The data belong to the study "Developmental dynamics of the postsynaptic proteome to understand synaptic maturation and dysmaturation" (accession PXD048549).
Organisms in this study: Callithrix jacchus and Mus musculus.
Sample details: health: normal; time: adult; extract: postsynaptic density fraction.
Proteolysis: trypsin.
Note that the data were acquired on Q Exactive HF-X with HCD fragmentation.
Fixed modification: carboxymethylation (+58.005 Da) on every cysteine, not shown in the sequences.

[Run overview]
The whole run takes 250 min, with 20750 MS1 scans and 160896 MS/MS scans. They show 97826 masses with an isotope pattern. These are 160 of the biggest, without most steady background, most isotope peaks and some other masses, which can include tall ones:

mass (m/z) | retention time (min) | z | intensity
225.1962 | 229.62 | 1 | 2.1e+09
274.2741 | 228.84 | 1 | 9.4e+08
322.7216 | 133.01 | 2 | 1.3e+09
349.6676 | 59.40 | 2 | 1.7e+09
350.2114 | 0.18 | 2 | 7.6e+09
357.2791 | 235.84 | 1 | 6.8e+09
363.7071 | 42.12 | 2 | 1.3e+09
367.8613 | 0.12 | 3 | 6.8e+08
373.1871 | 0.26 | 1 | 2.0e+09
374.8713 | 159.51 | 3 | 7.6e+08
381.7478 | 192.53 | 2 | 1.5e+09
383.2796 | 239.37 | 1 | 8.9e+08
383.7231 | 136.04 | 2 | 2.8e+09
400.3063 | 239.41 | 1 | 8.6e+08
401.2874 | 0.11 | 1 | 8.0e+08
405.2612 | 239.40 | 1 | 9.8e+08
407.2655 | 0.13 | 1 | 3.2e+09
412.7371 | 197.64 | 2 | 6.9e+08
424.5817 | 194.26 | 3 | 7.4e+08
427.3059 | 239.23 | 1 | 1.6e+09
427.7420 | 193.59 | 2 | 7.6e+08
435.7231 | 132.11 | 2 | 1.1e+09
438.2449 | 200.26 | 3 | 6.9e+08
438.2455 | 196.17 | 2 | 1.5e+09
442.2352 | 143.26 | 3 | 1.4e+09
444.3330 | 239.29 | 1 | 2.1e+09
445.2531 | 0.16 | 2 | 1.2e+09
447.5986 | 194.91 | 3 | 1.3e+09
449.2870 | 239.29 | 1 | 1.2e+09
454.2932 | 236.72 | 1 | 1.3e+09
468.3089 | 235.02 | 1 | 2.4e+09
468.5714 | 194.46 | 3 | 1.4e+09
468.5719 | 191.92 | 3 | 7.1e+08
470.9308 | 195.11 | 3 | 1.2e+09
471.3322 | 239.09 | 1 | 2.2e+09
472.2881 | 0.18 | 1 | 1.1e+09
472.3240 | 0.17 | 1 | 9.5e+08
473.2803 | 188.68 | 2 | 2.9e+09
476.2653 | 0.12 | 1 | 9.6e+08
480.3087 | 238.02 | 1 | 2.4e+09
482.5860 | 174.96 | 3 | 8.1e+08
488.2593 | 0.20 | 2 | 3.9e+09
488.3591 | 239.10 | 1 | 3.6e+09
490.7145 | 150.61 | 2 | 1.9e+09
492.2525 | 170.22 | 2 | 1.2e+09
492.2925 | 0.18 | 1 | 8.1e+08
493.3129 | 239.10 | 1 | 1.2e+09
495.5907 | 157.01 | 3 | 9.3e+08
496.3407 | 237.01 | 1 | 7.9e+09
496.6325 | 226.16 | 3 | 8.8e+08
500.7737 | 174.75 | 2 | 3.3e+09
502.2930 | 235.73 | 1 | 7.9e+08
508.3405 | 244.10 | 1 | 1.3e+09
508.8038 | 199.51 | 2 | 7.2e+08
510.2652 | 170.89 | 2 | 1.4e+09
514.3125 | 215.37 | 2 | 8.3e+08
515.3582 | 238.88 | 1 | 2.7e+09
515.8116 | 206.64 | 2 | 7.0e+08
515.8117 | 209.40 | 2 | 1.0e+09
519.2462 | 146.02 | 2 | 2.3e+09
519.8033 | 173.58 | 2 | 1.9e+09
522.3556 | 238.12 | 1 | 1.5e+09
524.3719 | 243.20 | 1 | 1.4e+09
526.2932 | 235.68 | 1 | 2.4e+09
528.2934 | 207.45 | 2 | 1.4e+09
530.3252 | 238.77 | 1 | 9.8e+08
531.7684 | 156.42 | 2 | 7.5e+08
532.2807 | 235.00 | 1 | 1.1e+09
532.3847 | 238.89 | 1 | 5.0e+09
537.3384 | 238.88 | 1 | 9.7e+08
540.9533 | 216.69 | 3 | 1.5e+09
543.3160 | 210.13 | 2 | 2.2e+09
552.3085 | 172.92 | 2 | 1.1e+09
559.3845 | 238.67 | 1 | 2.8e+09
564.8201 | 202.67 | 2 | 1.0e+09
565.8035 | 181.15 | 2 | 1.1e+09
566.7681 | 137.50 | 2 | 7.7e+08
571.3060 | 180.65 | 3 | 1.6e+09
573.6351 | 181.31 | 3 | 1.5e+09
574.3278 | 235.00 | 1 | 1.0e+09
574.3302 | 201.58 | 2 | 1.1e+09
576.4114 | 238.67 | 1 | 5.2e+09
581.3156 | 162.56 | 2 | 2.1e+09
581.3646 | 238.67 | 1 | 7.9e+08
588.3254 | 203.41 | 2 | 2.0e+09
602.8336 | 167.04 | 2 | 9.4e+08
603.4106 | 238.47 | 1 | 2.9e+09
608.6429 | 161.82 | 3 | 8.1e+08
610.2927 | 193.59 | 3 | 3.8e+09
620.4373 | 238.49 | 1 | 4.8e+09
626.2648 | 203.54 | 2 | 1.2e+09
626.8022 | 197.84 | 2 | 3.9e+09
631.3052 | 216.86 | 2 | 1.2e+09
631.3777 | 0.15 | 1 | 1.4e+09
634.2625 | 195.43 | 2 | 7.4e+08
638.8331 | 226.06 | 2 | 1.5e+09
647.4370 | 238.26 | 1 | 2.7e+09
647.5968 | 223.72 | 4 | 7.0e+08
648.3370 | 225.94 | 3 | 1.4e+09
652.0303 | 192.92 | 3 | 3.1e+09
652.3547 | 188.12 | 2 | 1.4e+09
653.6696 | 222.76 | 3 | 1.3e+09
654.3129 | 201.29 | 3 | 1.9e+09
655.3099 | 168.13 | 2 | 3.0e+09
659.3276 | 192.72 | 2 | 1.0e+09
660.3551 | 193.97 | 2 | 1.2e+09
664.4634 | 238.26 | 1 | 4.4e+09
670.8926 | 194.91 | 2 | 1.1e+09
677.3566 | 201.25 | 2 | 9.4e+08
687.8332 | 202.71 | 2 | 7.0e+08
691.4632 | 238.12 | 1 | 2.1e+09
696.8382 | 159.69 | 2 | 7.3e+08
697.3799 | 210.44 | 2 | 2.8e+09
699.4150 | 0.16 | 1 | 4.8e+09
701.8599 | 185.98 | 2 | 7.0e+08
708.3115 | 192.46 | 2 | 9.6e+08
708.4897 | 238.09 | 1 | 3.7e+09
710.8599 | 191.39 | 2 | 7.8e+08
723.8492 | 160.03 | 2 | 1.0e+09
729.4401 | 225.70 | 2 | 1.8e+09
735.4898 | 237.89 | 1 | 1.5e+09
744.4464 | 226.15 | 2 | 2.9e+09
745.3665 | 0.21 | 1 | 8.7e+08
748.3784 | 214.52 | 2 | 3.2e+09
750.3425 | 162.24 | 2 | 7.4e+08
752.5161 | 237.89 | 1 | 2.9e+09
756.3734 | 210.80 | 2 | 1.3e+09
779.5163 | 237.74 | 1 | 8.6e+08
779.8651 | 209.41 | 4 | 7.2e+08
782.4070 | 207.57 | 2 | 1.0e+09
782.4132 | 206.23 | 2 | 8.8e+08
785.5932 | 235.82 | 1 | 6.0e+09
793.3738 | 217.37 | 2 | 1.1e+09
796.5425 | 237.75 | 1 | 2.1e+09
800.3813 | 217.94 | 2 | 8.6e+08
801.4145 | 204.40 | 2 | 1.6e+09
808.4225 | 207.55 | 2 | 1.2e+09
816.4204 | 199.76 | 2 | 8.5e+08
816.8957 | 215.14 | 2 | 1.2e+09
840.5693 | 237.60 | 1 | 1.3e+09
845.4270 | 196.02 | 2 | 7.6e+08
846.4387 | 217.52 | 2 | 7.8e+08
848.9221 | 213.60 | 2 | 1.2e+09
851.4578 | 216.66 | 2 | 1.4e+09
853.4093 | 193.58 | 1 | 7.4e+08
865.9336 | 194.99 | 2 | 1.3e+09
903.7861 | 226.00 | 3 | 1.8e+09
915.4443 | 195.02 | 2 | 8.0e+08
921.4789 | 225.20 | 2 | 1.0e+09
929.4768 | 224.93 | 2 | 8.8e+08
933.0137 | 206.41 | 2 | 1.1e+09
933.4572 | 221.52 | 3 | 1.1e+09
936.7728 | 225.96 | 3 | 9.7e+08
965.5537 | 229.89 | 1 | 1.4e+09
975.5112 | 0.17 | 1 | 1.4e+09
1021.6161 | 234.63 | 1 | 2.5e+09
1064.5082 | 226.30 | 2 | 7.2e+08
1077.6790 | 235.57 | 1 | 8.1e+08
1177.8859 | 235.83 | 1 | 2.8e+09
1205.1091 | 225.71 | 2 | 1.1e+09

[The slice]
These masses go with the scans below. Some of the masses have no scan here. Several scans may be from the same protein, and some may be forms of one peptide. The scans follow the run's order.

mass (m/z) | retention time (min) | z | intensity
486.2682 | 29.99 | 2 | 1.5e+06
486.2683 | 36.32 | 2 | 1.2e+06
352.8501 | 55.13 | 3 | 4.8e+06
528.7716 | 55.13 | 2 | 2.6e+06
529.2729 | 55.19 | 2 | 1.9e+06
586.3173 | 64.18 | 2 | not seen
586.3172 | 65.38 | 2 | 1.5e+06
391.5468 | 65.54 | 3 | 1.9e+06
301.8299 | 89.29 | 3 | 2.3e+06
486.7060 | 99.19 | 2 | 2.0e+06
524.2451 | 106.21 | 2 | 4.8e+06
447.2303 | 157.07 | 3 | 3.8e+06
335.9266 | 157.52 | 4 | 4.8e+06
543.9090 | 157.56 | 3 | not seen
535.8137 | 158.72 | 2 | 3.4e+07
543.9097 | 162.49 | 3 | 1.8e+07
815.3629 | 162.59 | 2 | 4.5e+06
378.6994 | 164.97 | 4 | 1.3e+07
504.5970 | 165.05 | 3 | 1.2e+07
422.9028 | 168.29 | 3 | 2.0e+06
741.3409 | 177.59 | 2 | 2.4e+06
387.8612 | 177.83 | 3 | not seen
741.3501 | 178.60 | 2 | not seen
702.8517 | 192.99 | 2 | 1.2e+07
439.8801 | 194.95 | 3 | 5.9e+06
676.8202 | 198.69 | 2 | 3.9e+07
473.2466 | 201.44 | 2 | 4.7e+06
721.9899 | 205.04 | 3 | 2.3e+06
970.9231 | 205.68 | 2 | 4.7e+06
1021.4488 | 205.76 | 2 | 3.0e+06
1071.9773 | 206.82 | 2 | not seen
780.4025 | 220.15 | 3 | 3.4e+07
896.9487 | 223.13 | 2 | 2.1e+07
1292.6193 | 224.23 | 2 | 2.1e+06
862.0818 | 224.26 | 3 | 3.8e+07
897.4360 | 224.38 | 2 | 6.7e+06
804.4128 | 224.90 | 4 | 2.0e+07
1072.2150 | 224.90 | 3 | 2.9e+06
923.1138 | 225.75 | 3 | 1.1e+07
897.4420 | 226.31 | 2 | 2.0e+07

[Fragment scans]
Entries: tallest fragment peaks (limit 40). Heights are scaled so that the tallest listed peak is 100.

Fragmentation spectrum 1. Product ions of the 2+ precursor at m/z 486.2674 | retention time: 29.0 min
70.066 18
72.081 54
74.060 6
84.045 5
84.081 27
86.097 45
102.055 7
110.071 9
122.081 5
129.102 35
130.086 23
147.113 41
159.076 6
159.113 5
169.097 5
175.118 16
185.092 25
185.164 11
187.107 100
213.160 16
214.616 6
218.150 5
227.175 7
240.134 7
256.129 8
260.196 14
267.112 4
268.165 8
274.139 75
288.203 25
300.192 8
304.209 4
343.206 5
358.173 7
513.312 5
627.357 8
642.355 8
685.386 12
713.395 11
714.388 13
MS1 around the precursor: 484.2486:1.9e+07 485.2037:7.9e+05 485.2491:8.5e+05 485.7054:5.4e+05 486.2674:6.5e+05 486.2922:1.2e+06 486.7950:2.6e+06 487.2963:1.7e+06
Labelled peaks:
175.118 → y1 +R
343.206 → y3 +PA
513.312 → y5 +GL
627.357 → y7 +GG
714.388 → y8 +S
159.076 → b2 +AS
240.134 → b3-H2O
256.129 → int. SVS-H2O
268.165 → int. GLP
274.139 → int. SVS
70.066 → imm. P
72.081 → imm. V
86.097 → imm. L/I
Ranking:
#1 ASVSGGGLPAR (prob. 0.99)
Protein: Carbonic anhydrase (CA4, F7ADG4)

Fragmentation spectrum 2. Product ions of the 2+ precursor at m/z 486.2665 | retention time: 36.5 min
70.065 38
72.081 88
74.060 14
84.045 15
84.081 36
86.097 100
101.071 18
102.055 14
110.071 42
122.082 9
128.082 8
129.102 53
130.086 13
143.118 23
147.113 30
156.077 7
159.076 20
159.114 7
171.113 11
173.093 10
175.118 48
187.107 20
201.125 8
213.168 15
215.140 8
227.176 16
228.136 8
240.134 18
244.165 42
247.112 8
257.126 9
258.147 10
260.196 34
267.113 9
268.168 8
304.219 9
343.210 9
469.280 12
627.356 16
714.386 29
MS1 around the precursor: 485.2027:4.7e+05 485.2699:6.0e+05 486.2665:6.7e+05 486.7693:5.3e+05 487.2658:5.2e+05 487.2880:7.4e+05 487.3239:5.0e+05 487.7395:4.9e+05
Same precursor as scan 1, but 7 min later. The peaks in common include that scan's b2, y1, y3, y7 and y8.
Labelled peaks:
175.118 → y1 +R
343.210 → y3 +PA
627.356 → y7
714.386 → y8 +S
159.076 → b2 +AS
258.147 → b3 +V
240.134 → b3-H2O
143.118 → int. GL-CO
159.114 → int. SV-CO
171.113 → int. GL
187.107 → int. SV
228.136 → int. GGL
70.065 → imm. P
72.081 → imm. V
86.097 → imm. L/I
Ranking:
#1 ASVSGGGLPAR (prob. 0.99)
Protein: Carbonic anhydrase (CA4, F7ADG4)

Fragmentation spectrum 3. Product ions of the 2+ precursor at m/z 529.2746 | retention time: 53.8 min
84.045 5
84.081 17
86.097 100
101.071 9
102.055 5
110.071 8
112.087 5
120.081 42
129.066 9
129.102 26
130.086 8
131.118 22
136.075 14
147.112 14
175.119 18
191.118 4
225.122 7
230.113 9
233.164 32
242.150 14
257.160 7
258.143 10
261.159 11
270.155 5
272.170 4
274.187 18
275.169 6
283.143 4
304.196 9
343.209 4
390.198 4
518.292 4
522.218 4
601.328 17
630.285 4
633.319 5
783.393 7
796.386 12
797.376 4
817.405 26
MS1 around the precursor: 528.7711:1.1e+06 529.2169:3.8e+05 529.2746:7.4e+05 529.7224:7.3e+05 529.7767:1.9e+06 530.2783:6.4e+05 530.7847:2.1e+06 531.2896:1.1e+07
Labelled peaks:
147.112 → y1 +K
275.169 → y2 +Q
390.198 → y3 +D
518.292 → y4 +K
633.319 → y5 +D
796.386 → y6 +Y
261.159 → b2 +LF
129.102 → y1-H2O
130.086 → y1-NH3
257.160 → y2-H2O
258.143 → y2-NH3
233.164 → a2
522.218 → int. YDKD
84.045 → imm. Q-NH3
84.081 → imm. K-NH3
86.097 → imm. L/I
101.071 → imm. Q
120.081 → imm. F
136.075 → imm. Y
Ranking:
#1 LFYDKDQK at M+1 (prob. 0.99)
Protein: Carbonic anhydrase (CA4, F7ADG4)

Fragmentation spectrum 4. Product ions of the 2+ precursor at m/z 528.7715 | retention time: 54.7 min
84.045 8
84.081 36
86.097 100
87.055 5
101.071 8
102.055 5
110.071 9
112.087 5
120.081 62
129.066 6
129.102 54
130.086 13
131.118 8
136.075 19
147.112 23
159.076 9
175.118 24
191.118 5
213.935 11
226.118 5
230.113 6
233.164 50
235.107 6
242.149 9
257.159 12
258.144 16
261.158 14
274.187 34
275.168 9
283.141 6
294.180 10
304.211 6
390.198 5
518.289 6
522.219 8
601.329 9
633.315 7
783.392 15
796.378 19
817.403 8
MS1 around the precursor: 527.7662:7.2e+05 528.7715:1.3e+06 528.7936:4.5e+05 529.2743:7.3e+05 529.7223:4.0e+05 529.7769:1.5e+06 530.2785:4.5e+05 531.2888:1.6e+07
Labelled peaks:
147.112 → y1 +K
275.168 → y2 +Q
390.198 → y3 +D
518.289 → y4 +K
633.315 → y5 +D
796.378 → y6 +Y
261.158 → b2 +LF
129.102 → y1-H2O
130.086 → y1-NH3
257.159 → y2-H2O
258.144 → y2-NH3
233.164 → a2
522.219 → int. YDKD
84.045 → imm. Q-NH3
84.081 → imm. K-NH3
86.097 → imm. L/I
101.071 → imm. Q
120.081 → imm. F
136.075 → imm. Y
Ranking:
#1 LFYDKDQK (prob. 0.99)
Protein: Carbonic anhydrase (CA4, F7ADG4)

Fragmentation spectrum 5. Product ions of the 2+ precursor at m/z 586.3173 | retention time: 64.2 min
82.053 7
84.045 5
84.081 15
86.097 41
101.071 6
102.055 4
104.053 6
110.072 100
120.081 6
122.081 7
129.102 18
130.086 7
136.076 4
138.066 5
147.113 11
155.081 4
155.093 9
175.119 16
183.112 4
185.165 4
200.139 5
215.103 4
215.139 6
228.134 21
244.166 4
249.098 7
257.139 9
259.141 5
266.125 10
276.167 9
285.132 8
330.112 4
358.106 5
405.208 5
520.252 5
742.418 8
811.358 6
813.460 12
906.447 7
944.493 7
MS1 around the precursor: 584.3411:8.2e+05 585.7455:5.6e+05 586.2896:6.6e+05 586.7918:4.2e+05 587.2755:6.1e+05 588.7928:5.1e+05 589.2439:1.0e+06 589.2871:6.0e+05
Labelled peaks:
147.113 → y1 +K
244.166 → y2 +P
742.418 → y6
813.460 → y7 +A
944.493 → y8 +M
228.134 → b2 +LN
129.102 → y1-H2O
130.086 → y1-NH3
200.139 → a2
84.045 → imm. E-H2O
84.081 → imm. K-NH3
86.097 → imm. L/I
102.055 → imm. E
104.053 → imm. M
Ranking:
#1 LNMAENVRPK (prob. 0.99)
Protein: Carbonic anhydrase (CA4, F7ADG4)

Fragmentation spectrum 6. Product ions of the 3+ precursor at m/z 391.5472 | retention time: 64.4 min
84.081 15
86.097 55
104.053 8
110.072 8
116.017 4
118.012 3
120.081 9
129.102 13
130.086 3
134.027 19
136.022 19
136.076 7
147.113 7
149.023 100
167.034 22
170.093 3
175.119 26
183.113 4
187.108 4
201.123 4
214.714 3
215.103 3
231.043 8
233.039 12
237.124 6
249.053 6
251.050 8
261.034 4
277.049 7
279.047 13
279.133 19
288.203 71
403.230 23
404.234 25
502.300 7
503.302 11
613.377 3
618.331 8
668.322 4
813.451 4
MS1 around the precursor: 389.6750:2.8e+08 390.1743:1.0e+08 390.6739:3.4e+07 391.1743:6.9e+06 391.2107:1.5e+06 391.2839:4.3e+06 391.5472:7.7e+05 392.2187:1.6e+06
Labelled peaks:
147.113 → y1 +K
613.377 → y5
813.451 → y7 +AE
129.102 → y1-H2O
130.086 → y1-NH3
84.081 → imm. K-NH3
86.097 → imm. L/I
104.053 → imm. M
Ranking:
#1 LNMAENVRPK at M+1 (prob. 0.45)
Protein: Carbonic anhydrase (CA4, F7ADG4), if the peptide is right

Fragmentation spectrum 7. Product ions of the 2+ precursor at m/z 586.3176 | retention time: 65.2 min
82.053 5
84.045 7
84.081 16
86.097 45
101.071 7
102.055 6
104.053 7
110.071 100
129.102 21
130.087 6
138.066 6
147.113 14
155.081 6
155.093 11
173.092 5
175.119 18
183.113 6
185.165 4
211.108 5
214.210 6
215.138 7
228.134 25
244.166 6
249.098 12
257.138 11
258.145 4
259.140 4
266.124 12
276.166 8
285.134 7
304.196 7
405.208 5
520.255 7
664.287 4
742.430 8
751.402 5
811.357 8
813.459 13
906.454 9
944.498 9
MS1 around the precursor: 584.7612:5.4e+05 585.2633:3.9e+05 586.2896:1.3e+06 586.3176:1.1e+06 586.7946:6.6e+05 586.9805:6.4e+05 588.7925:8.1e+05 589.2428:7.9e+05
Same precursor as scan 5. Shared peaks include that scan's b2, y1, y2, y7 and y8.
Labelled peaks:
147.113 → y1 +K
244.166 → y2 +P
813.459 → y7
944.498 → y8 +M
228.134 → b2 +LN
129.102 → y1-H2O
130.087 → y1-NH3
211.108 → b2-NH3
84.045 → imm. E-H2O
84.081 → imm. K-NH3
86.097 → imm. L/I
102.055 → imm. E
104.053 → imm. M
Ranking:
#1 LNMAENVRPK (prob. 0.99)
Protein: Carbonic anhydrase (CA4, F7ADG4)

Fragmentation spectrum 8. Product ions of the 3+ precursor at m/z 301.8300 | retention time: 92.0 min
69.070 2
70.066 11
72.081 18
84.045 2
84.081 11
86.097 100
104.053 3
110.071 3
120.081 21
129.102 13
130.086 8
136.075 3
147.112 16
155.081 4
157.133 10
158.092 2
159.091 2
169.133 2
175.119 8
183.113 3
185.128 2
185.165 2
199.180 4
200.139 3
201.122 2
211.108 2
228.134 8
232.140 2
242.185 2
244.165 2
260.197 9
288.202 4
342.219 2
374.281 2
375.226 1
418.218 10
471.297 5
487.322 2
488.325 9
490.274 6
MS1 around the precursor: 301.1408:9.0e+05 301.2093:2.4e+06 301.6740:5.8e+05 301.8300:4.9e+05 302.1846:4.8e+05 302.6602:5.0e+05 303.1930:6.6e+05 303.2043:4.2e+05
Labelled peaks:
147.112 → y1 +K
260.197 → y2 +I
487.322 → y4 +NL
244.165 → y4^2
129.102 → y1-H2O
130.086 → y1-NH3
242.185 → y2-H2O
200.139 → int. NL-CO
228.134 → int. NL
84.045 → imm. E-H2O
84.081 → imm. K-NH3
86.097 → imm. L/I
Ranking:
#1 DATENLIK (prob. 0.90)
Protein: Testis-expressed protein 10 (Tex10, Q3URQ0, Mus musculus)

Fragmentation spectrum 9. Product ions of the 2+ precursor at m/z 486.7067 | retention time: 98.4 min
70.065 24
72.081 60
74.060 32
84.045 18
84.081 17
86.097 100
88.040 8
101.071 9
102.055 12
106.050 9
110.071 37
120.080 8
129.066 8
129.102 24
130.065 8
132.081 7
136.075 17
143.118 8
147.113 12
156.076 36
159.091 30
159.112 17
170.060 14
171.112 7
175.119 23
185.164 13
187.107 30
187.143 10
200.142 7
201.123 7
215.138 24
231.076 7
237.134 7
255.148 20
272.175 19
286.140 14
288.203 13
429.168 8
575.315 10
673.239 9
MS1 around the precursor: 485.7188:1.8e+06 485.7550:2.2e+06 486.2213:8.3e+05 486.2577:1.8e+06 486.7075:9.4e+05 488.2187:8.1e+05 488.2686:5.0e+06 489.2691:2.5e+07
Labelled peaks:
156.076 → y1 +H
429.168 → y4 +GSE
673.239 → y6 +DE
272.175 → a2
84.045 → imm. E-H2O
86.097 → imm. L/I
88.040 → imm. D
102.055 → imm. E
110.071 → imm. H
159.091 → imm. W
Ranking:
#1 WLDEGSEH (prob. 0.45)
Protein: Carbonic anhydrase (CA4, F7ADG4), if the peptide is right

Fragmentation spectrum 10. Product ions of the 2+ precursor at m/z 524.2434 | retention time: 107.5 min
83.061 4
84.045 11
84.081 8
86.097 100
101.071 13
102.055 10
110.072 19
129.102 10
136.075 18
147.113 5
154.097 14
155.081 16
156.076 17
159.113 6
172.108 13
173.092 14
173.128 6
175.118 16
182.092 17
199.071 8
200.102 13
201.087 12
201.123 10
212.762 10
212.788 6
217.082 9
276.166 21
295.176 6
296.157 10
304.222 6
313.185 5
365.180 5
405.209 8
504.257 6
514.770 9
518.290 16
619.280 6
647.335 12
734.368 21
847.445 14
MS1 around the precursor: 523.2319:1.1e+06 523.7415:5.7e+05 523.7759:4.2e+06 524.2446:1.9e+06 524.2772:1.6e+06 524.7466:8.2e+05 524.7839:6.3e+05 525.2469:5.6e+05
Labelled peaks:
175.118 → y1 +R
504.257 → y4 +TPM
619.280 → y5 +D
201.087 → b2 +AE
296.157 → b3-H2O
173.092 → a2
84.045 → imm. E-H2O
86.097 → imm. L/I
102.055 → imm. E
Ranking:
#1 AELDDTPMR (prob. 0.70)
Protein: Splicing factor proline and glutamine rich (SFPQ, U3F5E8), if the peptide is right
Likely co-fragmented peptide: QALSEIETR, charge 2, m/z 523.78; its peaks: b2 200.102, y2 276.166, b3 313.185, y3 405.209, y4 518.290, y5 647.335, y6 734.368

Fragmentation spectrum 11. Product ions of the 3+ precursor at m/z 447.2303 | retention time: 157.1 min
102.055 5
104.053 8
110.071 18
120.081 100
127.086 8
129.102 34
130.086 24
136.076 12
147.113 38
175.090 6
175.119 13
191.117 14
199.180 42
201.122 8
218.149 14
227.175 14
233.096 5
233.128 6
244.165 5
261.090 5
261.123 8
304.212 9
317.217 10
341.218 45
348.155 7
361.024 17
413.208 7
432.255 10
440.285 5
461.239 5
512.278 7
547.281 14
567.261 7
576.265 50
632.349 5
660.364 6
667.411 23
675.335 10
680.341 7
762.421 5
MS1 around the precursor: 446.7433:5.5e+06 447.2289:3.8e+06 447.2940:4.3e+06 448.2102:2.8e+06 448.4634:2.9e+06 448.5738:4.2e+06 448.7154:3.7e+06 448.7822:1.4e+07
Labelled peaks:
147.113 → y1 +K
413.208 → y3 +HE
512.278 → y4 +V
762.421 → y6 +HI
129.102 → y1-H2O
130.086 → y1-NH3
191.117 → a2
102.055 → imm. E
104.053 → imm. M
110.071 → imm. H
120.081 → imm. F
Ranking:
#1 FAMEVHIVHEK (prob. 0.70)
Protein: Carbonic anhydrase (CA4, F7ADG4), if the peptide is right

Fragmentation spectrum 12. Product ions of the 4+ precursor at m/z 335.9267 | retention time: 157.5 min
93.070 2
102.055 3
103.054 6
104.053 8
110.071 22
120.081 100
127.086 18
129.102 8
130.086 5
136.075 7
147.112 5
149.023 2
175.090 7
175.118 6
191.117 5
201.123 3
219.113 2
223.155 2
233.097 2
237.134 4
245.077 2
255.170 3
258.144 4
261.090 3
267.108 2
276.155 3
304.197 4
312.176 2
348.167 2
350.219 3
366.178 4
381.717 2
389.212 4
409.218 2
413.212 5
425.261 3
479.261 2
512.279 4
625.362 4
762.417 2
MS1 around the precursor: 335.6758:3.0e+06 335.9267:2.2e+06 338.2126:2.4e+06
Labelled peaks:
147.112 → y1 +K
276.155 → y2 +E
413.212 → y3 +H
512.279 → y4 +V
625.362 → y5 +I
762.417 → y6 +H
381.717 → y6^2
219.113 → b2 +FA
129.102 → y1-H2O
130.086 → y1-NH3
258.144 → y2-H2O
191.117 → a2
233.097 → int. ME-CO
237.134 → int. VH
261.090 → int. ME
267.108 → int. HE
348.167 → int. EVH-H2O
350.219 → int. VHI
366.178 → int. EVH
479.261 → int. EVHI
102.055 → imm. E
104.053 → imm. M
110.071 → imm. H
120.081 → imm. F
Ranking:
#1 FAMEVHIVHEK at M+1 (prob. 0.99)
Protein: Carbonic anhydrase (CA4, F7ADG4)

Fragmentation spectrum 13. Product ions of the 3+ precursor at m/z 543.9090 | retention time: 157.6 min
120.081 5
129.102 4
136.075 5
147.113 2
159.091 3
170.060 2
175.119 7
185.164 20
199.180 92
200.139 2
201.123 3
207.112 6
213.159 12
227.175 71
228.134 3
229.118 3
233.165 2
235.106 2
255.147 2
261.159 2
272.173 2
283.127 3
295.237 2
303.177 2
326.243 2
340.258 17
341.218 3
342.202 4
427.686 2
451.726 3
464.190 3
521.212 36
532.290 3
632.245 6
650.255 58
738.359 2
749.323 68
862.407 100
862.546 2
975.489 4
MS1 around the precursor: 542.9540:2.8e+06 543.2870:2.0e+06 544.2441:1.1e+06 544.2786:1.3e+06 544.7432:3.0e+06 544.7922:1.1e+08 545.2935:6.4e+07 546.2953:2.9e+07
Labelled peaks:
175.119 → y1 +R
521.212 → b9^2
272.173 → a2
159.091 → imm. W
Ranking:
#1 WLDEGSEHSLDGER (prob. 0.60)
Protein: Carbonic anhydrase (CA4, F7ADG4), if the peptide is right

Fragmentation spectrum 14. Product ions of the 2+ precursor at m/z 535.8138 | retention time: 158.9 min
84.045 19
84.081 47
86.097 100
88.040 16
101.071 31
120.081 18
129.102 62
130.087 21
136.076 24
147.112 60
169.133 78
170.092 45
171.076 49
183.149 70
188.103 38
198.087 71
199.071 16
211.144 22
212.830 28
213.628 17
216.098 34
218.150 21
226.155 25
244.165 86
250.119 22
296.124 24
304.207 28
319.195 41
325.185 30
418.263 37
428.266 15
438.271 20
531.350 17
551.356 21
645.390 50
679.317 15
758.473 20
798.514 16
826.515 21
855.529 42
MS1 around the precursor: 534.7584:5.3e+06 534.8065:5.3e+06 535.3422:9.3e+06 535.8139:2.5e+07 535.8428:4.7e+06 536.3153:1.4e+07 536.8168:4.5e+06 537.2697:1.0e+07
Labelled peaks:
147.112 → y1 +K
218.150 → y2 +A
319.195 → y3 +T
418.263 → y4 +V
531.350 → y5 +I
645.390 → y6 +N
758.473 → y7 +I
855.529 → y8 +P
428.266 → y8^2
216.098 → b2 +QS
129.102 → y1-H2O
130.087 → y1-NH3
198.087 → b2-H2O
199.071 → b2-NH3
296.124 → b3-NH3
101.071 → a1
188.103 → a2
183.149 → int. PI-CO
211.144 → int. PI
325.185 → int. PIN
438.271 → int. PINI
84.045 → imm. Q-NH3
84.081 → imm. K-NH3
86.097 → imm. L/I
Ranking:
#1 QSPINIVTAK (prob. 0.99)
Protein: Carbonic anhydrase (CA4, F7ADG4)

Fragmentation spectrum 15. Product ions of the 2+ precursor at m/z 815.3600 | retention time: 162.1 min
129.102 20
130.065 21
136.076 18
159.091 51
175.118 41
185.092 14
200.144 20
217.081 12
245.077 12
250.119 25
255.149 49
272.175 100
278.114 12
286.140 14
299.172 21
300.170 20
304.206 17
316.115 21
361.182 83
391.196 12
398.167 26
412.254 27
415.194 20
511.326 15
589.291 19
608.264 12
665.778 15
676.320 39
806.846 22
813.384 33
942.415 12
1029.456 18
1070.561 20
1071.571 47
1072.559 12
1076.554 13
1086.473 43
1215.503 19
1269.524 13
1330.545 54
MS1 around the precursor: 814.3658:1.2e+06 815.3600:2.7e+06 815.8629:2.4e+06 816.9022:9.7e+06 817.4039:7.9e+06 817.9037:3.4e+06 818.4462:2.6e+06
Labelled peaks:
175.118 → y1 +R
361.182 → y3 +GE
589.291 → y5 +LD
676.320 → y6 +S
813.384 → y7 +H
942.415 → y8 +E
1029.456 → y9 +S
1086.473 → y10 +G
1215.503 → y11 +E
608.264 → y11^2
1330.545 → y12 +D
665.778 → y12^2
300.170 → b2 +WL
415.194 → b3 +D
1269.524 → b11
272.175 → a2
806.846 → prec-NH3^2
217.081 → int. SE
245.077 → int. DE
286.140 → int. LDG
159.091 → imm. W
Ranking:
#1 WLDEGSEHSLDGER (prob. 0.99)
Protein: Carbonic anhydrase (CA4, F7ADG4)

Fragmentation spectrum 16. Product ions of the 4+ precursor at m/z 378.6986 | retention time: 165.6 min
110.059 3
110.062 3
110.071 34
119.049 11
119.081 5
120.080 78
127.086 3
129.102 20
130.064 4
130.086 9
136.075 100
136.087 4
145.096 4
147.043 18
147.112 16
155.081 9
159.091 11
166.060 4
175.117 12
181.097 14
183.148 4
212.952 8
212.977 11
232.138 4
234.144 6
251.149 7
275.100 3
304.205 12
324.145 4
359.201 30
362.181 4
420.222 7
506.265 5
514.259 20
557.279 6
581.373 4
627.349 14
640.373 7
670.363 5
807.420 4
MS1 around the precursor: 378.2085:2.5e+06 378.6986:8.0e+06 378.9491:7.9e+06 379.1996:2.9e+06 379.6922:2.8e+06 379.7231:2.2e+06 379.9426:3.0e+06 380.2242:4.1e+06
Labelled peaks:
147.112 → y1 +K
234.144 → y2 +S
420.222 → y3 +W
557.279 → y4 +H
670.363 → y5 +L
807.420 → y6 +H
129.102 → y1-H2O
130.086 → y1-NH3
275.100 → b2-NH3
110.071 → imm. H
136.075 → imm. Y
159.091 → imm. W
Ranking:
#1 YQATQLHLHWSK (prob. 0.99)
Protein: Carbonic anhydrase (CA4, F7ADG4)

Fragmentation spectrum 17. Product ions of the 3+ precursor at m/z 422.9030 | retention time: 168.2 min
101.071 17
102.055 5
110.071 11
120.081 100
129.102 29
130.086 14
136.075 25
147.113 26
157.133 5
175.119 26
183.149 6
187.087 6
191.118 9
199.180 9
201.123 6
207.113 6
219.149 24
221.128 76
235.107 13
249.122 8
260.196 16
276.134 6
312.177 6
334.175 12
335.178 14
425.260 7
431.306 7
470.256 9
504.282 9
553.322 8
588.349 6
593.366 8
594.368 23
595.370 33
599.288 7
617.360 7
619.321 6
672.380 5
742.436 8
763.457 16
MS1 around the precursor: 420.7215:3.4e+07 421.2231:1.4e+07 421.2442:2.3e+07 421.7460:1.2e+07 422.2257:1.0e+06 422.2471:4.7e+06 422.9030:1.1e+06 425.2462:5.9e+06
Labelled peaks:
175.119 → y1 +R
312.177 → y2 +H
425.260 → y3 +L
553.322 → y4 +Q
763.457 → y6 +PI
219.149 → a2
101.071 → imm. Q
102.055 → imm. E
110.071 → imm. H
120.081 → imm. F
Ranking:
#1 VFQEPIQLHR (prob. 0.85)
Protein: Carbonic anhydrase (CA4, F7ADG4)

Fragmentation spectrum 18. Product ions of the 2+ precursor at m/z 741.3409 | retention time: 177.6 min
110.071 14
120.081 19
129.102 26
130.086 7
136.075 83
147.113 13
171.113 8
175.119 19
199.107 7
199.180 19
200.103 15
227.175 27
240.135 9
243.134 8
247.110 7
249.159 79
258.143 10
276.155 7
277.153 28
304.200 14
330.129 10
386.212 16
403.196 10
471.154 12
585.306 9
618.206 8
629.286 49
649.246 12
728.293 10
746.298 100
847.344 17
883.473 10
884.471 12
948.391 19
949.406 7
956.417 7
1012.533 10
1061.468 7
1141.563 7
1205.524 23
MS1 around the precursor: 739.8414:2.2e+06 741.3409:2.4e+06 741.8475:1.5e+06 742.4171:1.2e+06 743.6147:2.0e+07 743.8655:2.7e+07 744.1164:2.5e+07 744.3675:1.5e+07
Labelled peaks:
147.113 → y1 +K
276.155 → y2 +E
649.246 → y5 +PCD
746.298 → y6 +P
847.344 → y7 +T
948.391 → y8 +T
1061.468 → y9 +L
1205.524 → y11 +GS
277.153 → b2 +YL
129.102 → y1-H2O
130.086 → y1-NH3
258.143 → y2-H2O
728.293 → y6-H2O
403.196 → b4-H2O
249.159 → a2
171.113 → int. LG
199.107 → int. TP
471.154 → int. PPCD
136.075 → imm. Y
Ranking:
#1 YLGSLTTPPCDEK (prob. 0.90)
Protein: Carbonic anhydrase (CA4, F7ADG4)

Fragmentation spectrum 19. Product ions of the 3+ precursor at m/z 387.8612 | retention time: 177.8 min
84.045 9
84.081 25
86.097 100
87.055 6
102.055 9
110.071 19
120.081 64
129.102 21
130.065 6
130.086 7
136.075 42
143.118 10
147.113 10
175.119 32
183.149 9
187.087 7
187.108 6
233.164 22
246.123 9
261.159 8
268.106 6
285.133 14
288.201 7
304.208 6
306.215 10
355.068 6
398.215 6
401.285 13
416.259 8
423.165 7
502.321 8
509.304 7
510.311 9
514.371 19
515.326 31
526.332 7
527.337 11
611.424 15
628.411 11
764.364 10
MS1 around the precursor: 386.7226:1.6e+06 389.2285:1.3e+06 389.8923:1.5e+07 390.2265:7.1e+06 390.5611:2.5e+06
Labelled peaks:
175.119 → y1 +R
423.165 → y3 +CS
764.364 → y6 +LEV
261.159 → b2 +IF
398.215 → b3 +H
233.164 → a2
285.133 → int. FH
84.045 → imm. E-H2O
86.097 → imm. L/I
102.055 → imm. E
110.071 → imm. H
120.081 → imm. F
Ranking:
#1 IFHLEVCSR (prob. 0.95)
Protein: Signal transducing adapter molecule 1 (Stam, P70297, Mus musculus) (or a close relative)

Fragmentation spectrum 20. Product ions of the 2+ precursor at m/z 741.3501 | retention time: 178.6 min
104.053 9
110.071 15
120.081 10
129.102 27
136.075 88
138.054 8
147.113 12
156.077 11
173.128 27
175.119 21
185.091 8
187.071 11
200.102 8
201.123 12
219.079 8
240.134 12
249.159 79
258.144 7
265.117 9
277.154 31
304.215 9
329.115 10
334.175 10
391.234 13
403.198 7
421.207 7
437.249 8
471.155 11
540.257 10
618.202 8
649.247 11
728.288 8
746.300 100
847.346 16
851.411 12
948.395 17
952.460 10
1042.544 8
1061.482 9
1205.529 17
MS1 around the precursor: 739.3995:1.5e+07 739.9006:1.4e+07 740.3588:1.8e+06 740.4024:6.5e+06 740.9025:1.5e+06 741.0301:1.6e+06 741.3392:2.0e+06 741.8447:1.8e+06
Same precursor as scan 18. The peaks in common include that scan's b2, y1, y5, y6, y7, y8, y9 and y11.
Labelled peaks:
147.113 → y1 +K
649.247 → y5
746.300 → y6 +P
847.346 → y7 +T
948.395 → y8 +T
1061.482 → y9 +L
1205.529 → y11 +GS
277.154 → b2 +YL
334.175 → b3 +G
421.207 → b4 +S
129.102 → y1-H2O
258.144 → y2-H2O
728.288 → y6-H2O
403.198 → b4-H2O
249.159 → a2
173.128 → int. SL-CO
201.123 → int. SL
471.155 → int. PPCD
136.075 → imm. Y
Ranking:
#1 YLGSLTTPPCDEK (prob. 0.90)
Protein: Carbonic anhydrase (CA4, F7ADG4)

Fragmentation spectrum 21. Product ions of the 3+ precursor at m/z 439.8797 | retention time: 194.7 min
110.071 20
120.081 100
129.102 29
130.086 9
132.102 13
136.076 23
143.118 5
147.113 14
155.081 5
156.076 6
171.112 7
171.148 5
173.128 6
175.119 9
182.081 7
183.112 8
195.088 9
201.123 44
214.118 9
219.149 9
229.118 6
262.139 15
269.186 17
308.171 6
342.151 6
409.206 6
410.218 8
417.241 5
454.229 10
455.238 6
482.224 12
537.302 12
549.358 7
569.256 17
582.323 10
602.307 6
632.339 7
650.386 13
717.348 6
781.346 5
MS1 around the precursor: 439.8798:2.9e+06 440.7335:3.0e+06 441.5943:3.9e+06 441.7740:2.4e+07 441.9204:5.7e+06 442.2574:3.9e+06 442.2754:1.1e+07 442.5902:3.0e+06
Labelled peaks:
147.113 → y1 +K
262.139 → y2 +D
482.224 → y4 +GY
569.256 → y5 +S
171.112 → b2 +LG
308.171 → b3 +H
455.238 → b4 +F
602.307 → b5 +F
129.102 → y1-H2O
130.086 → y1-NH3
143.118 → a2
195.088 → int. GH
110.071 → imm. H
120.081 → imm. F
136.076 → imm. Y
Ranking:
#1 LGHFFFSGYDK (prob. 0.99)
Protein: Carbonic anhydrase (CA4, F7ADG4)

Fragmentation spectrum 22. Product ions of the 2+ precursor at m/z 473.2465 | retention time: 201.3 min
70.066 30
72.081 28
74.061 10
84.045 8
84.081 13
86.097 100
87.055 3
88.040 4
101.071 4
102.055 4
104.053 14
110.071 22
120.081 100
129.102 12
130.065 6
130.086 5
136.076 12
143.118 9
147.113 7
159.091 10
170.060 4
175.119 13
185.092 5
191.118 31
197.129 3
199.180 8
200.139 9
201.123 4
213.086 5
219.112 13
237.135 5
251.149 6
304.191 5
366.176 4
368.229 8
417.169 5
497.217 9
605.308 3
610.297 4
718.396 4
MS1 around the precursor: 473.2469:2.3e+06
Labelled peaks: nothing assigned
Ranking: no confident match

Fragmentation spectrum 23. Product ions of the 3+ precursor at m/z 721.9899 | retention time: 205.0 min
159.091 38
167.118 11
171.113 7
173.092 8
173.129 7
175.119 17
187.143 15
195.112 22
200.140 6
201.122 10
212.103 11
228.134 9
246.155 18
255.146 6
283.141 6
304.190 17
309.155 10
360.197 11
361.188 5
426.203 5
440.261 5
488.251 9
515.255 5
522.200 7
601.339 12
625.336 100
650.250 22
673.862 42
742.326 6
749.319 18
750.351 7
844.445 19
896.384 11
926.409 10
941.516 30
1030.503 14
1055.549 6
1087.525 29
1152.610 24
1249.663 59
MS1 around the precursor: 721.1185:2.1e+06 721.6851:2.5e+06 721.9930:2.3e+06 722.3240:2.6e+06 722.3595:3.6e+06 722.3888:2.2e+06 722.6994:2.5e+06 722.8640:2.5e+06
Labelled peaks:
175.119 → y1 +R
246.155 → y2 +A
361.188 → y3 +D
522.200 → y4 +C
650.250 → y5 +Q
749.319 → y6 +V
896.384 → y7 +F
283.141 → b3 +GPQ
926.409 → b8
255.146 → a3
Ranking:
#1 GPQLFHMDPSGTFVQCDAR (prob. 0.99)
Protein: Proteasome subunit alpha type-5 (Psma5, Q9Z2U1, Mus musculus)

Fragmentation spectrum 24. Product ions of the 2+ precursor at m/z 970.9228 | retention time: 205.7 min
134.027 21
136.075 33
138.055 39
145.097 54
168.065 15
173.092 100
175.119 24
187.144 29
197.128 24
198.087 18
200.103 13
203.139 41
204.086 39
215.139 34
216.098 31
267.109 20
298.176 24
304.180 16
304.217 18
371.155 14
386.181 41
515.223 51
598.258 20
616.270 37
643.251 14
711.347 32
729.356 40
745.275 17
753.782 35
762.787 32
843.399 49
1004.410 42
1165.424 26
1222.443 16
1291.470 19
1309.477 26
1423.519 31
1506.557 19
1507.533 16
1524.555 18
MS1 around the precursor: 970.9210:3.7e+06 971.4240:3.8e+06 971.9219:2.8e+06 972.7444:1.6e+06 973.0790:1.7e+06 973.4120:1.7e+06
Labelled peaks:
203.139 → y2 +AL
386.181 → b3 +TFH
515.223 → b4 +E
616.270 → b5 +T
729.356 → b6 +L
843.399 → b7 +N
1004.410 → b8 +C
1165.424 → b9 +C
1222.443 → b10 +G
1309.477 → b11 +S
1423.519 → b12 +N
1524.555 → b13 +T
762.787 → b13^2
598.258 → b5-H2O
711.347 → b6-H2O
1291.470 → b11-H2O
1506.557 → b13-H2O
1507.533 → b13-NH3
753.782 → b13-H2O^2
145.097 → int. TA-CO
173.092 → int. TA
187.144 → int. TL-CO
197.128 → int. TL-H2O
198.087 → int. NT-H2O
215.139 → int. TL
216.098 → int. NT
267.109 → int. HE
Ranking:
#1 TFHETLNCCGSNTLTAL (prob. 0.99)
Protein: Tetraspanin (CD81, U3C0P2)

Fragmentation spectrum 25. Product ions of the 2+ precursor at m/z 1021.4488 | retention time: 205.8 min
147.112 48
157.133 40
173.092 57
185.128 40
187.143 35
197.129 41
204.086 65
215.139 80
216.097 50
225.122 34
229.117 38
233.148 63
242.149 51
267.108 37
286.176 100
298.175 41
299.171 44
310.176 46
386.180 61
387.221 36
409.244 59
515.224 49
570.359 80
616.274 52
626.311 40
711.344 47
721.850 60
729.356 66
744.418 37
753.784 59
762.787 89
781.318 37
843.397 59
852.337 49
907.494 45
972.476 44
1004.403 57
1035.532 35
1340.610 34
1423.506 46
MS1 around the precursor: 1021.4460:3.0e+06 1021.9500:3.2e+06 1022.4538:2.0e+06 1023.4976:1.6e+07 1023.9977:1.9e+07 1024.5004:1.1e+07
Against scan 24, this peptide measures about 101.05 Da heavier. Shared peaks include that scan's b3, b4, b5, b6, b7, b8, b12 and b13^2.
Labelled peaks:
233.148 → y2 +LT
386.180 → b3 +TFH
515.224 → b4 +E
616.274 → b5 +T
729.356 → b6 +L
843.397 → b7 +N
1004.403 → b8 +C
1423.506 → b12
762.787 → b13^2 +T
215.139 → y2-H2O
286.176 → y3-H2O
387.221 → y4-H2O
711.344 → b6-H2O
753.784 → b13-H2O^2
157.133 → int. AL-CO
173.092 → int. TA
185.128 → int. AL
216.097 → int. NT
267.108 → int. HE
Ranking:
#1 TFHETLNCCGSNTLTALT (prob. 0.99)
Protein: Tetraspanin (CD81, U3C0P2)

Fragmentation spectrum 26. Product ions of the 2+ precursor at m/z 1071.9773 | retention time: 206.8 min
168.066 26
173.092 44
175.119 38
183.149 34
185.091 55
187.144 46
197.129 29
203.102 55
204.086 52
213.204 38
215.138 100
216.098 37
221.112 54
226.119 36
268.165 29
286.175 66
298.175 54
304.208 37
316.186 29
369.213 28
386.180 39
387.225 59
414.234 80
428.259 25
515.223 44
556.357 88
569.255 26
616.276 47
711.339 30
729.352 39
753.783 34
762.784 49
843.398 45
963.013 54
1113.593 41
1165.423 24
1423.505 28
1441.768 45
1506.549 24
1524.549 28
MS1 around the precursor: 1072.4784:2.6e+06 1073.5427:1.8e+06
Relative to scan 25, the neutral mass is about 101.06 Da heavier. Shared peaks include that scan's b3, b4, b5, b6, b7, b12 and b13^2.
Labelled peaks:
221.112 → y2 +TT
386.180 → b3 +TFH
515.223 → b4 +E
616.276 → b5 +T
729.352 → b6 +L
843.398 → b7 +N
1165.423 → b9 +CC
1423.505 → b12 +GSN
1524.549 → b13 +T
762.784 → b13^2
203.102 → y2-H2O
316.186 → y3-H2O
387.225 → y4-H2O
711.339 → b6-H2O
1506.549 → b13-H2O
753.783 → b13-H2O^2
268.165 → int. LTA-H2O
286.175 → int. LTA
Ranking:
#1 TFHETLNCCGSNTLTALTT (prob. 0.90)
Protein: Tetraspanin (CD81, U3C0P2)

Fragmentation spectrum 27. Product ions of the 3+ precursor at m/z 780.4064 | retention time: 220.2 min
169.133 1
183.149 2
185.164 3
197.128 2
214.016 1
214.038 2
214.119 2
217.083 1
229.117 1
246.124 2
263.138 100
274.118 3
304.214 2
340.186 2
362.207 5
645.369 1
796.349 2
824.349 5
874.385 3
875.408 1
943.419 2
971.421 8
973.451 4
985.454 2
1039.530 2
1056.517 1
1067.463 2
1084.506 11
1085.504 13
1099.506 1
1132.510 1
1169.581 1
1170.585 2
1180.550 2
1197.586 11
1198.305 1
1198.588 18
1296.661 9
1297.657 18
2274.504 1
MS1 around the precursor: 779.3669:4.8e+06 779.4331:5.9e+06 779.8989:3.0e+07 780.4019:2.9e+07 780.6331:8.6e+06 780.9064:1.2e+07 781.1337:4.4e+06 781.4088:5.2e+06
Labelled peaks: nothing assigned
Ranking: unassigned

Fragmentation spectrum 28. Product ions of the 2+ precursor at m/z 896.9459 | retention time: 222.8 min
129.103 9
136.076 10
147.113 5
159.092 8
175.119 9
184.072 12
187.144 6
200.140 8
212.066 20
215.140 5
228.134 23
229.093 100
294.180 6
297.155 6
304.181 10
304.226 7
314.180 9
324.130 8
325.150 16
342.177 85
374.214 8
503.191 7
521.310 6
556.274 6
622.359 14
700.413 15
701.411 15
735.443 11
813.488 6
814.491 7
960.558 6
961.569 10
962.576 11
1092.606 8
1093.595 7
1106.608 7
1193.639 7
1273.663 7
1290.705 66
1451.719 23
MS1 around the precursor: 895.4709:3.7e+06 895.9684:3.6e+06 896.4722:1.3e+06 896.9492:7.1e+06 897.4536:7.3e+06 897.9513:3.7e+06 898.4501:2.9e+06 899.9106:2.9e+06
Labelled peaks:
147.113 → y1 +K
294.180 → y2 +F
521.310 → y4 +NL
622.359 → y5 +T
735.443 → y6 +I
962.576 → y8 +NI
1106.608 → y10 +GS
1193.639 → y11 +S
1290.705 → y12 +P
1451.719 → y13 +C
229.093 → b2 +NN
342.177 → b3 +L
503.191 → b4 +C
129.103 → y1-H2O
1273.663 → y12-NH3
212.066 → b2-NH3
325.150 → b3-NH3
314.180 → a3
187.144 → int. IT-CO
200.140 → int. NL-CO
215.140 → int. IT
228.134 → int. NL
556.274 → int. PSGSNI
Ranking:
#1 NNLCPSGSNIITNLFK (prob. 0.99)
Protein: Tetraspanin (CD81, U3C0P2)

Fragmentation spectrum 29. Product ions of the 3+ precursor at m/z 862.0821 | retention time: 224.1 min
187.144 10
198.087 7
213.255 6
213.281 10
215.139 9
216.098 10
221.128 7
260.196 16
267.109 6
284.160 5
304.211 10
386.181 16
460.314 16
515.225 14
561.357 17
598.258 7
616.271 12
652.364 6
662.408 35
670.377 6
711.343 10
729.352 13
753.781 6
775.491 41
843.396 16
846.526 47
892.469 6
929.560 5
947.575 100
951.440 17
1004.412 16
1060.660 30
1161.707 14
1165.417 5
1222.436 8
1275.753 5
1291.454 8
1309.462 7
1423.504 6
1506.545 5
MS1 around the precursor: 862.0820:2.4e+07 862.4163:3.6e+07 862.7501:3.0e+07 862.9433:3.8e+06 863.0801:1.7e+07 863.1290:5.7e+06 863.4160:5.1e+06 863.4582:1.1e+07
Compared with scan 26, this peptide measures about 441.28 Da heavier. The peaks in common include scan 26's b3, b4, b5, b6, b7, b9 and b12. Shifted by that mass: scan 26's y2 to 662.408 (y6 here).
Labelled peaks:
260.196 → y2 +LK
187.144 → y3^2 +I
460.314 → y4 +S
561.357 → y5 +T
662.408 → y6 +T
775.491 → y7 +L
846.526 → y8 +A
947.575 → y9 +T
1060.660 → y10 +L
1161.707 → y11 +T
1275.753 → y12 +N
386.181 → b3 +TFH
515.225 → b4 +E
616.271 → b5 +T
729.352 → b6 +L
843.396 → b7 +N
1004.412 → b8 +C
1165.417 → b9 +C
1222.436 → b10 +G
1309.462 → b11 +S
1423.504 → b12 +N
929.560 → y9-H2O
598.258 → b5-H2O
711.343 → b6-H2O
1291.454 → b11-H2O
1506.545 → b13-H2O
753.781 → b13-H2O^2
221.128 → a2
198.087 → int. NT-H2O
215.139 → int. TL
216.098 → int. NT
267.109 → int. HE
Ranking:
#1 TFHETLNCCGSNTLTALTTSILK (prob. 0.99)
Protein: Tetraspanin (CD81, U3C0P2)

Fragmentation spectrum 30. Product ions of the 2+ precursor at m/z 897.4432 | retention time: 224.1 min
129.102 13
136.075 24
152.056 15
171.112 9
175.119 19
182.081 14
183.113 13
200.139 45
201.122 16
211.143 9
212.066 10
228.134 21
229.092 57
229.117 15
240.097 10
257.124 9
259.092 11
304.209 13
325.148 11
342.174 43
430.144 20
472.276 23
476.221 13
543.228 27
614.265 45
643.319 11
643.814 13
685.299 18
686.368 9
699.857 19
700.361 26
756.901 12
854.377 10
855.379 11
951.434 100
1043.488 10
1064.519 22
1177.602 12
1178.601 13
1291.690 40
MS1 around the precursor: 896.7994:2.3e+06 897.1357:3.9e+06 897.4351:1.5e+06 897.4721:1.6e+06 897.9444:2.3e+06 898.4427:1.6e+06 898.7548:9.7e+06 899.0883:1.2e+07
Labelled peaks:
1291.690 → y12
229.092 → b2 +NN
342.174 → b3 +L
129.102 → y1-H2O
1177.602 → y11-NH3
212.066 → b2-NH3
325.148 → b3-NH3
1178.601 → y11-NH3+i
Ranking:
#1 NNLCPSGSN(+0.98)IITNLFK (prob. 0.15)
#2 NNLCPSGSNIITN(+0.98)LFK (prob. 0.15)
Protein: Tetraspanin (CD81, U3C0P2), if the peptide is right

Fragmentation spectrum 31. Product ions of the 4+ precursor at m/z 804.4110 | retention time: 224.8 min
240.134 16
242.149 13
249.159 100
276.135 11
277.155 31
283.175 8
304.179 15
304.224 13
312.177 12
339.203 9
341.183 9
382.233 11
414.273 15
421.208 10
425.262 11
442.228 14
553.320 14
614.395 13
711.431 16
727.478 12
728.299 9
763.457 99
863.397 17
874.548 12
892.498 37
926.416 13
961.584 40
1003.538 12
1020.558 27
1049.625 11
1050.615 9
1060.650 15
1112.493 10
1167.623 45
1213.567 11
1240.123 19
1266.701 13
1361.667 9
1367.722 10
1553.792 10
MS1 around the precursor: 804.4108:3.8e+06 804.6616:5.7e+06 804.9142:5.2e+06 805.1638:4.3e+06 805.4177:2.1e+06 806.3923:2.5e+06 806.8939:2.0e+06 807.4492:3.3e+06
Against scan 17, this peptide measures about 1947.93 Da heavier. The peaks in common include scan 17's y2, y3, y4 and y6.
Labelled peaks:
312.177 → y2 +HR
425.262 → y3 +L
553.320 → y4 +Q
763.457 → y6 +PI
382.233 → y6^2
892.498 → y7 +E
1020.558 → y8 +Q
1167.623 → y9 +F
1266.701 → y10 +V
1240.123 → y20^2
277.155 → b2 +YL
421.208 → b4 +GS
1003.538 → y8-NH3
249.159 → a2
242.149 → int. IQ
276.135 → int. FQ
339.203 → int. PIQ
Ranking:
#1 YLGSLTTPPCDEKVVWTVFQEPIQLHR (prob. 0.99)
Protein: Carbonic anhydrase (CA4, F7ADG4)

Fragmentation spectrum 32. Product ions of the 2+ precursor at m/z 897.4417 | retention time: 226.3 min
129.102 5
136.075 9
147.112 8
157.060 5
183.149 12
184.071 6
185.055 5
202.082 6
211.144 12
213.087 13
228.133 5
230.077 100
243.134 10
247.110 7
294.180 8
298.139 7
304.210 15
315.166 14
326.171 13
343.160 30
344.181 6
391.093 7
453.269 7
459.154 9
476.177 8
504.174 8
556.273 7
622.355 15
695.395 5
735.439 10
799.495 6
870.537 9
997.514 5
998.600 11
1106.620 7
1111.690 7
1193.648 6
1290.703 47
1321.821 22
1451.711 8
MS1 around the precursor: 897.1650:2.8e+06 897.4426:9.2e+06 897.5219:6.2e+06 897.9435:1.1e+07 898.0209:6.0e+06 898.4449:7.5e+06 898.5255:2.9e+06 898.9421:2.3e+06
Compared with scan 28, the neutral mass is about 0.99 Da heavier. Shared peaks include that scan's y1, y2, y5, y6, y10, y11, y12 and y13. Shifted by that mass: scan 28's b3 to 343.160, b4 to 504.174.
Labelled peaks:
147.112 → y1 +K
294.180 → y2 +F
622.355 → y5 +TNL
735.439 → y6 +I
1106.620 → y10
1193.648 → y11 +S
1290.703 → y12 +P
1451.711 → y13 +C
230.077 → b2 +NN(+0.98)
343.160 → b3 +L
504.174 → b4 +C
129.102 → y1-H2O
202.082 → a2
315.166 → a3
476.177 → a4
228.133 → int. NI
556.273 → int. PSGSNI
Ranking:
#1 NN(+0.98)LCPSGSNIITNLFK (prob. 0.50)
#2 N(+0.98)NLCPSGSNIITNLFK (prob. 0.50)
The fragments leave the site open.
Protein: Tetraspanin (CD81, U3C0P2)

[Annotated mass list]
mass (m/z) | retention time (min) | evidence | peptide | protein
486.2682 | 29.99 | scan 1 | ASVSGGGLPAR | CA4
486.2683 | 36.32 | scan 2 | ASVSGGGLPAR | CA4
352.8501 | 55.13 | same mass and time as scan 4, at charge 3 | LFYDKDQK | CA4
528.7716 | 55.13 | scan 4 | LFYDKDQK | CA4
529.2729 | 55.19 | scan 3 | LFYDKDQK at M+1 | CA4
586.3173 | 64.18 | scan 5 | LNMAENVRPK | CA4
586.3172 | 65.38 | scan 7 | LNMAENVRPK | CA4
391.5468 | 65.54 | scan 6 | LNMAENVRPK at M+1 (only a guess) | CA4, if the peptide is right
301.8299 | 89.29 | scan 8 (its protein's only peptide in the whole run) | DATENLIK | Tex10 (rests on one peptide)
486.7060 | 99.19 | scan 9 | WLDEGSEH (only a guess) | CA4, if the peptide is right
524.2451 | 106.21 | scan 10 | AELDDTPMR (uncertain) | SFPQ, if the peptide is right
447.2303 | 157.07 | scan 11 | FAMEVHIVHEK (uncertain) | CA4, if the peptide is right
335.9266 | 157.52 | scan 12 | FAMEVHIVHEK at M+1 | CA4
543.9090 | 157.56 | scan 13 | WLDEGSEHSLDGER (uncertain) | CA4, if the peptide is right
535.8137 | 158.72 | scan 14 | QSPINIVTAK | CA4
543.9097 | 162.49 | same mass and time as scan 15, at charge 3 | WLDEGSEHSLDGER | CA4
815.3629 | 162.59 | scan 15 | WLDEGSEHSLDGER | CA4
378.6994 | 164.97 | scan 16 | YQATQLHLHWSK | CA4
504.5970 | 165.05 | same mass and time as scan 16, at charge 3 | YQATQLHLHWSK | CA4
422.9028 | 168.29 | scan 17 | VFQEPIQLHR | CA4
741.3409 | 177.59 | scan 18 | YLGSLTTPPCDEK | CA4
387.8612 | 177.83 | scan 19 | IFHLEVCSR | Stam (or a close relative)
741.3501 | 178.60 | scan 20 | YLGSLTTPPCDEK | CA4
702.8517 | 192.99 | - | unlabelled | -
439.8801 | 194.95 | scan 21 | LGHFFFSGYDK | CA4
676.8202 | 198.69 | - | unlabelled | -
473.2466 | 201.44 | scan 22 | unlabelled | -
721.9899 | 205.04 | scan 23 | GPQLFHMDPSGTFVQCDAR | Psma5
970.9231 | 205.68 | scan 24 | TFHETLNCCGSNTLTAL | CD81
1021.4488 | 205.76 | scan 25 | TFHETLNCCGSNTLTALT | CD81
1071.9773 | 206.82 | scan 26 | TFHETLNCCGSNTLTALTT | CD81
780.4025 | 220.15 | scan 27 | unlabelled | -
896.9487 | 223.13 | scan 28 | NNLCPSGSNIITNLFK | CD81
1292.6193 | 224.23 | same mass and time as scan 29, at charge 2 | TFHETLNCCGSNTLTALTTSILK | CD81
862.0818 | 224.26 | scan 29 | TFHETLNCCGSNTLTALTTSILK | CD81
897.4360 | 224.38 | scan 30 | NNLCPSGSN(+0.98)IITNLFK (only a guess) | CD81, if the peptide is right
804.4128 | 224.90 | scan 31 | YLGSLTTPPCDEKVVWTVFQEPIQLHR | CA4
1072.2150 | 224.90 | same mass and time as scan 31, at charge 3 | YLGSLTTPPCDEKVVWTVFQEPIQLHR | CA4
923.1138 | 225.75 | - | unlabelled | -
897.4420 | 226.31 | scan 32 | NN(+0.98)LCPSGSNIITNLFK (site uncertain) | CD81

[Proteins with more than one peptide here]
- Scans 1, 2, 3, 4, 5, 7, 12, 14, 15, 16, 17, 18, 20, 21 and 31: 11 peptides of Carbonic anhydrase (CA4, F7ADG4). These scans cover residues 53-62, 69-79, 100-147, 222-248 and 258-275 of its 314 residues. Scans 6, 9, 11 and 13 may belong here too.
- Scans 24, 25, 26, 28, 29 and 32: 5 peptides of Tetraspanin (CD81, U3C0P2). These scans cover residues 149-187 of its 236 residues. Scan 30 may belong here too.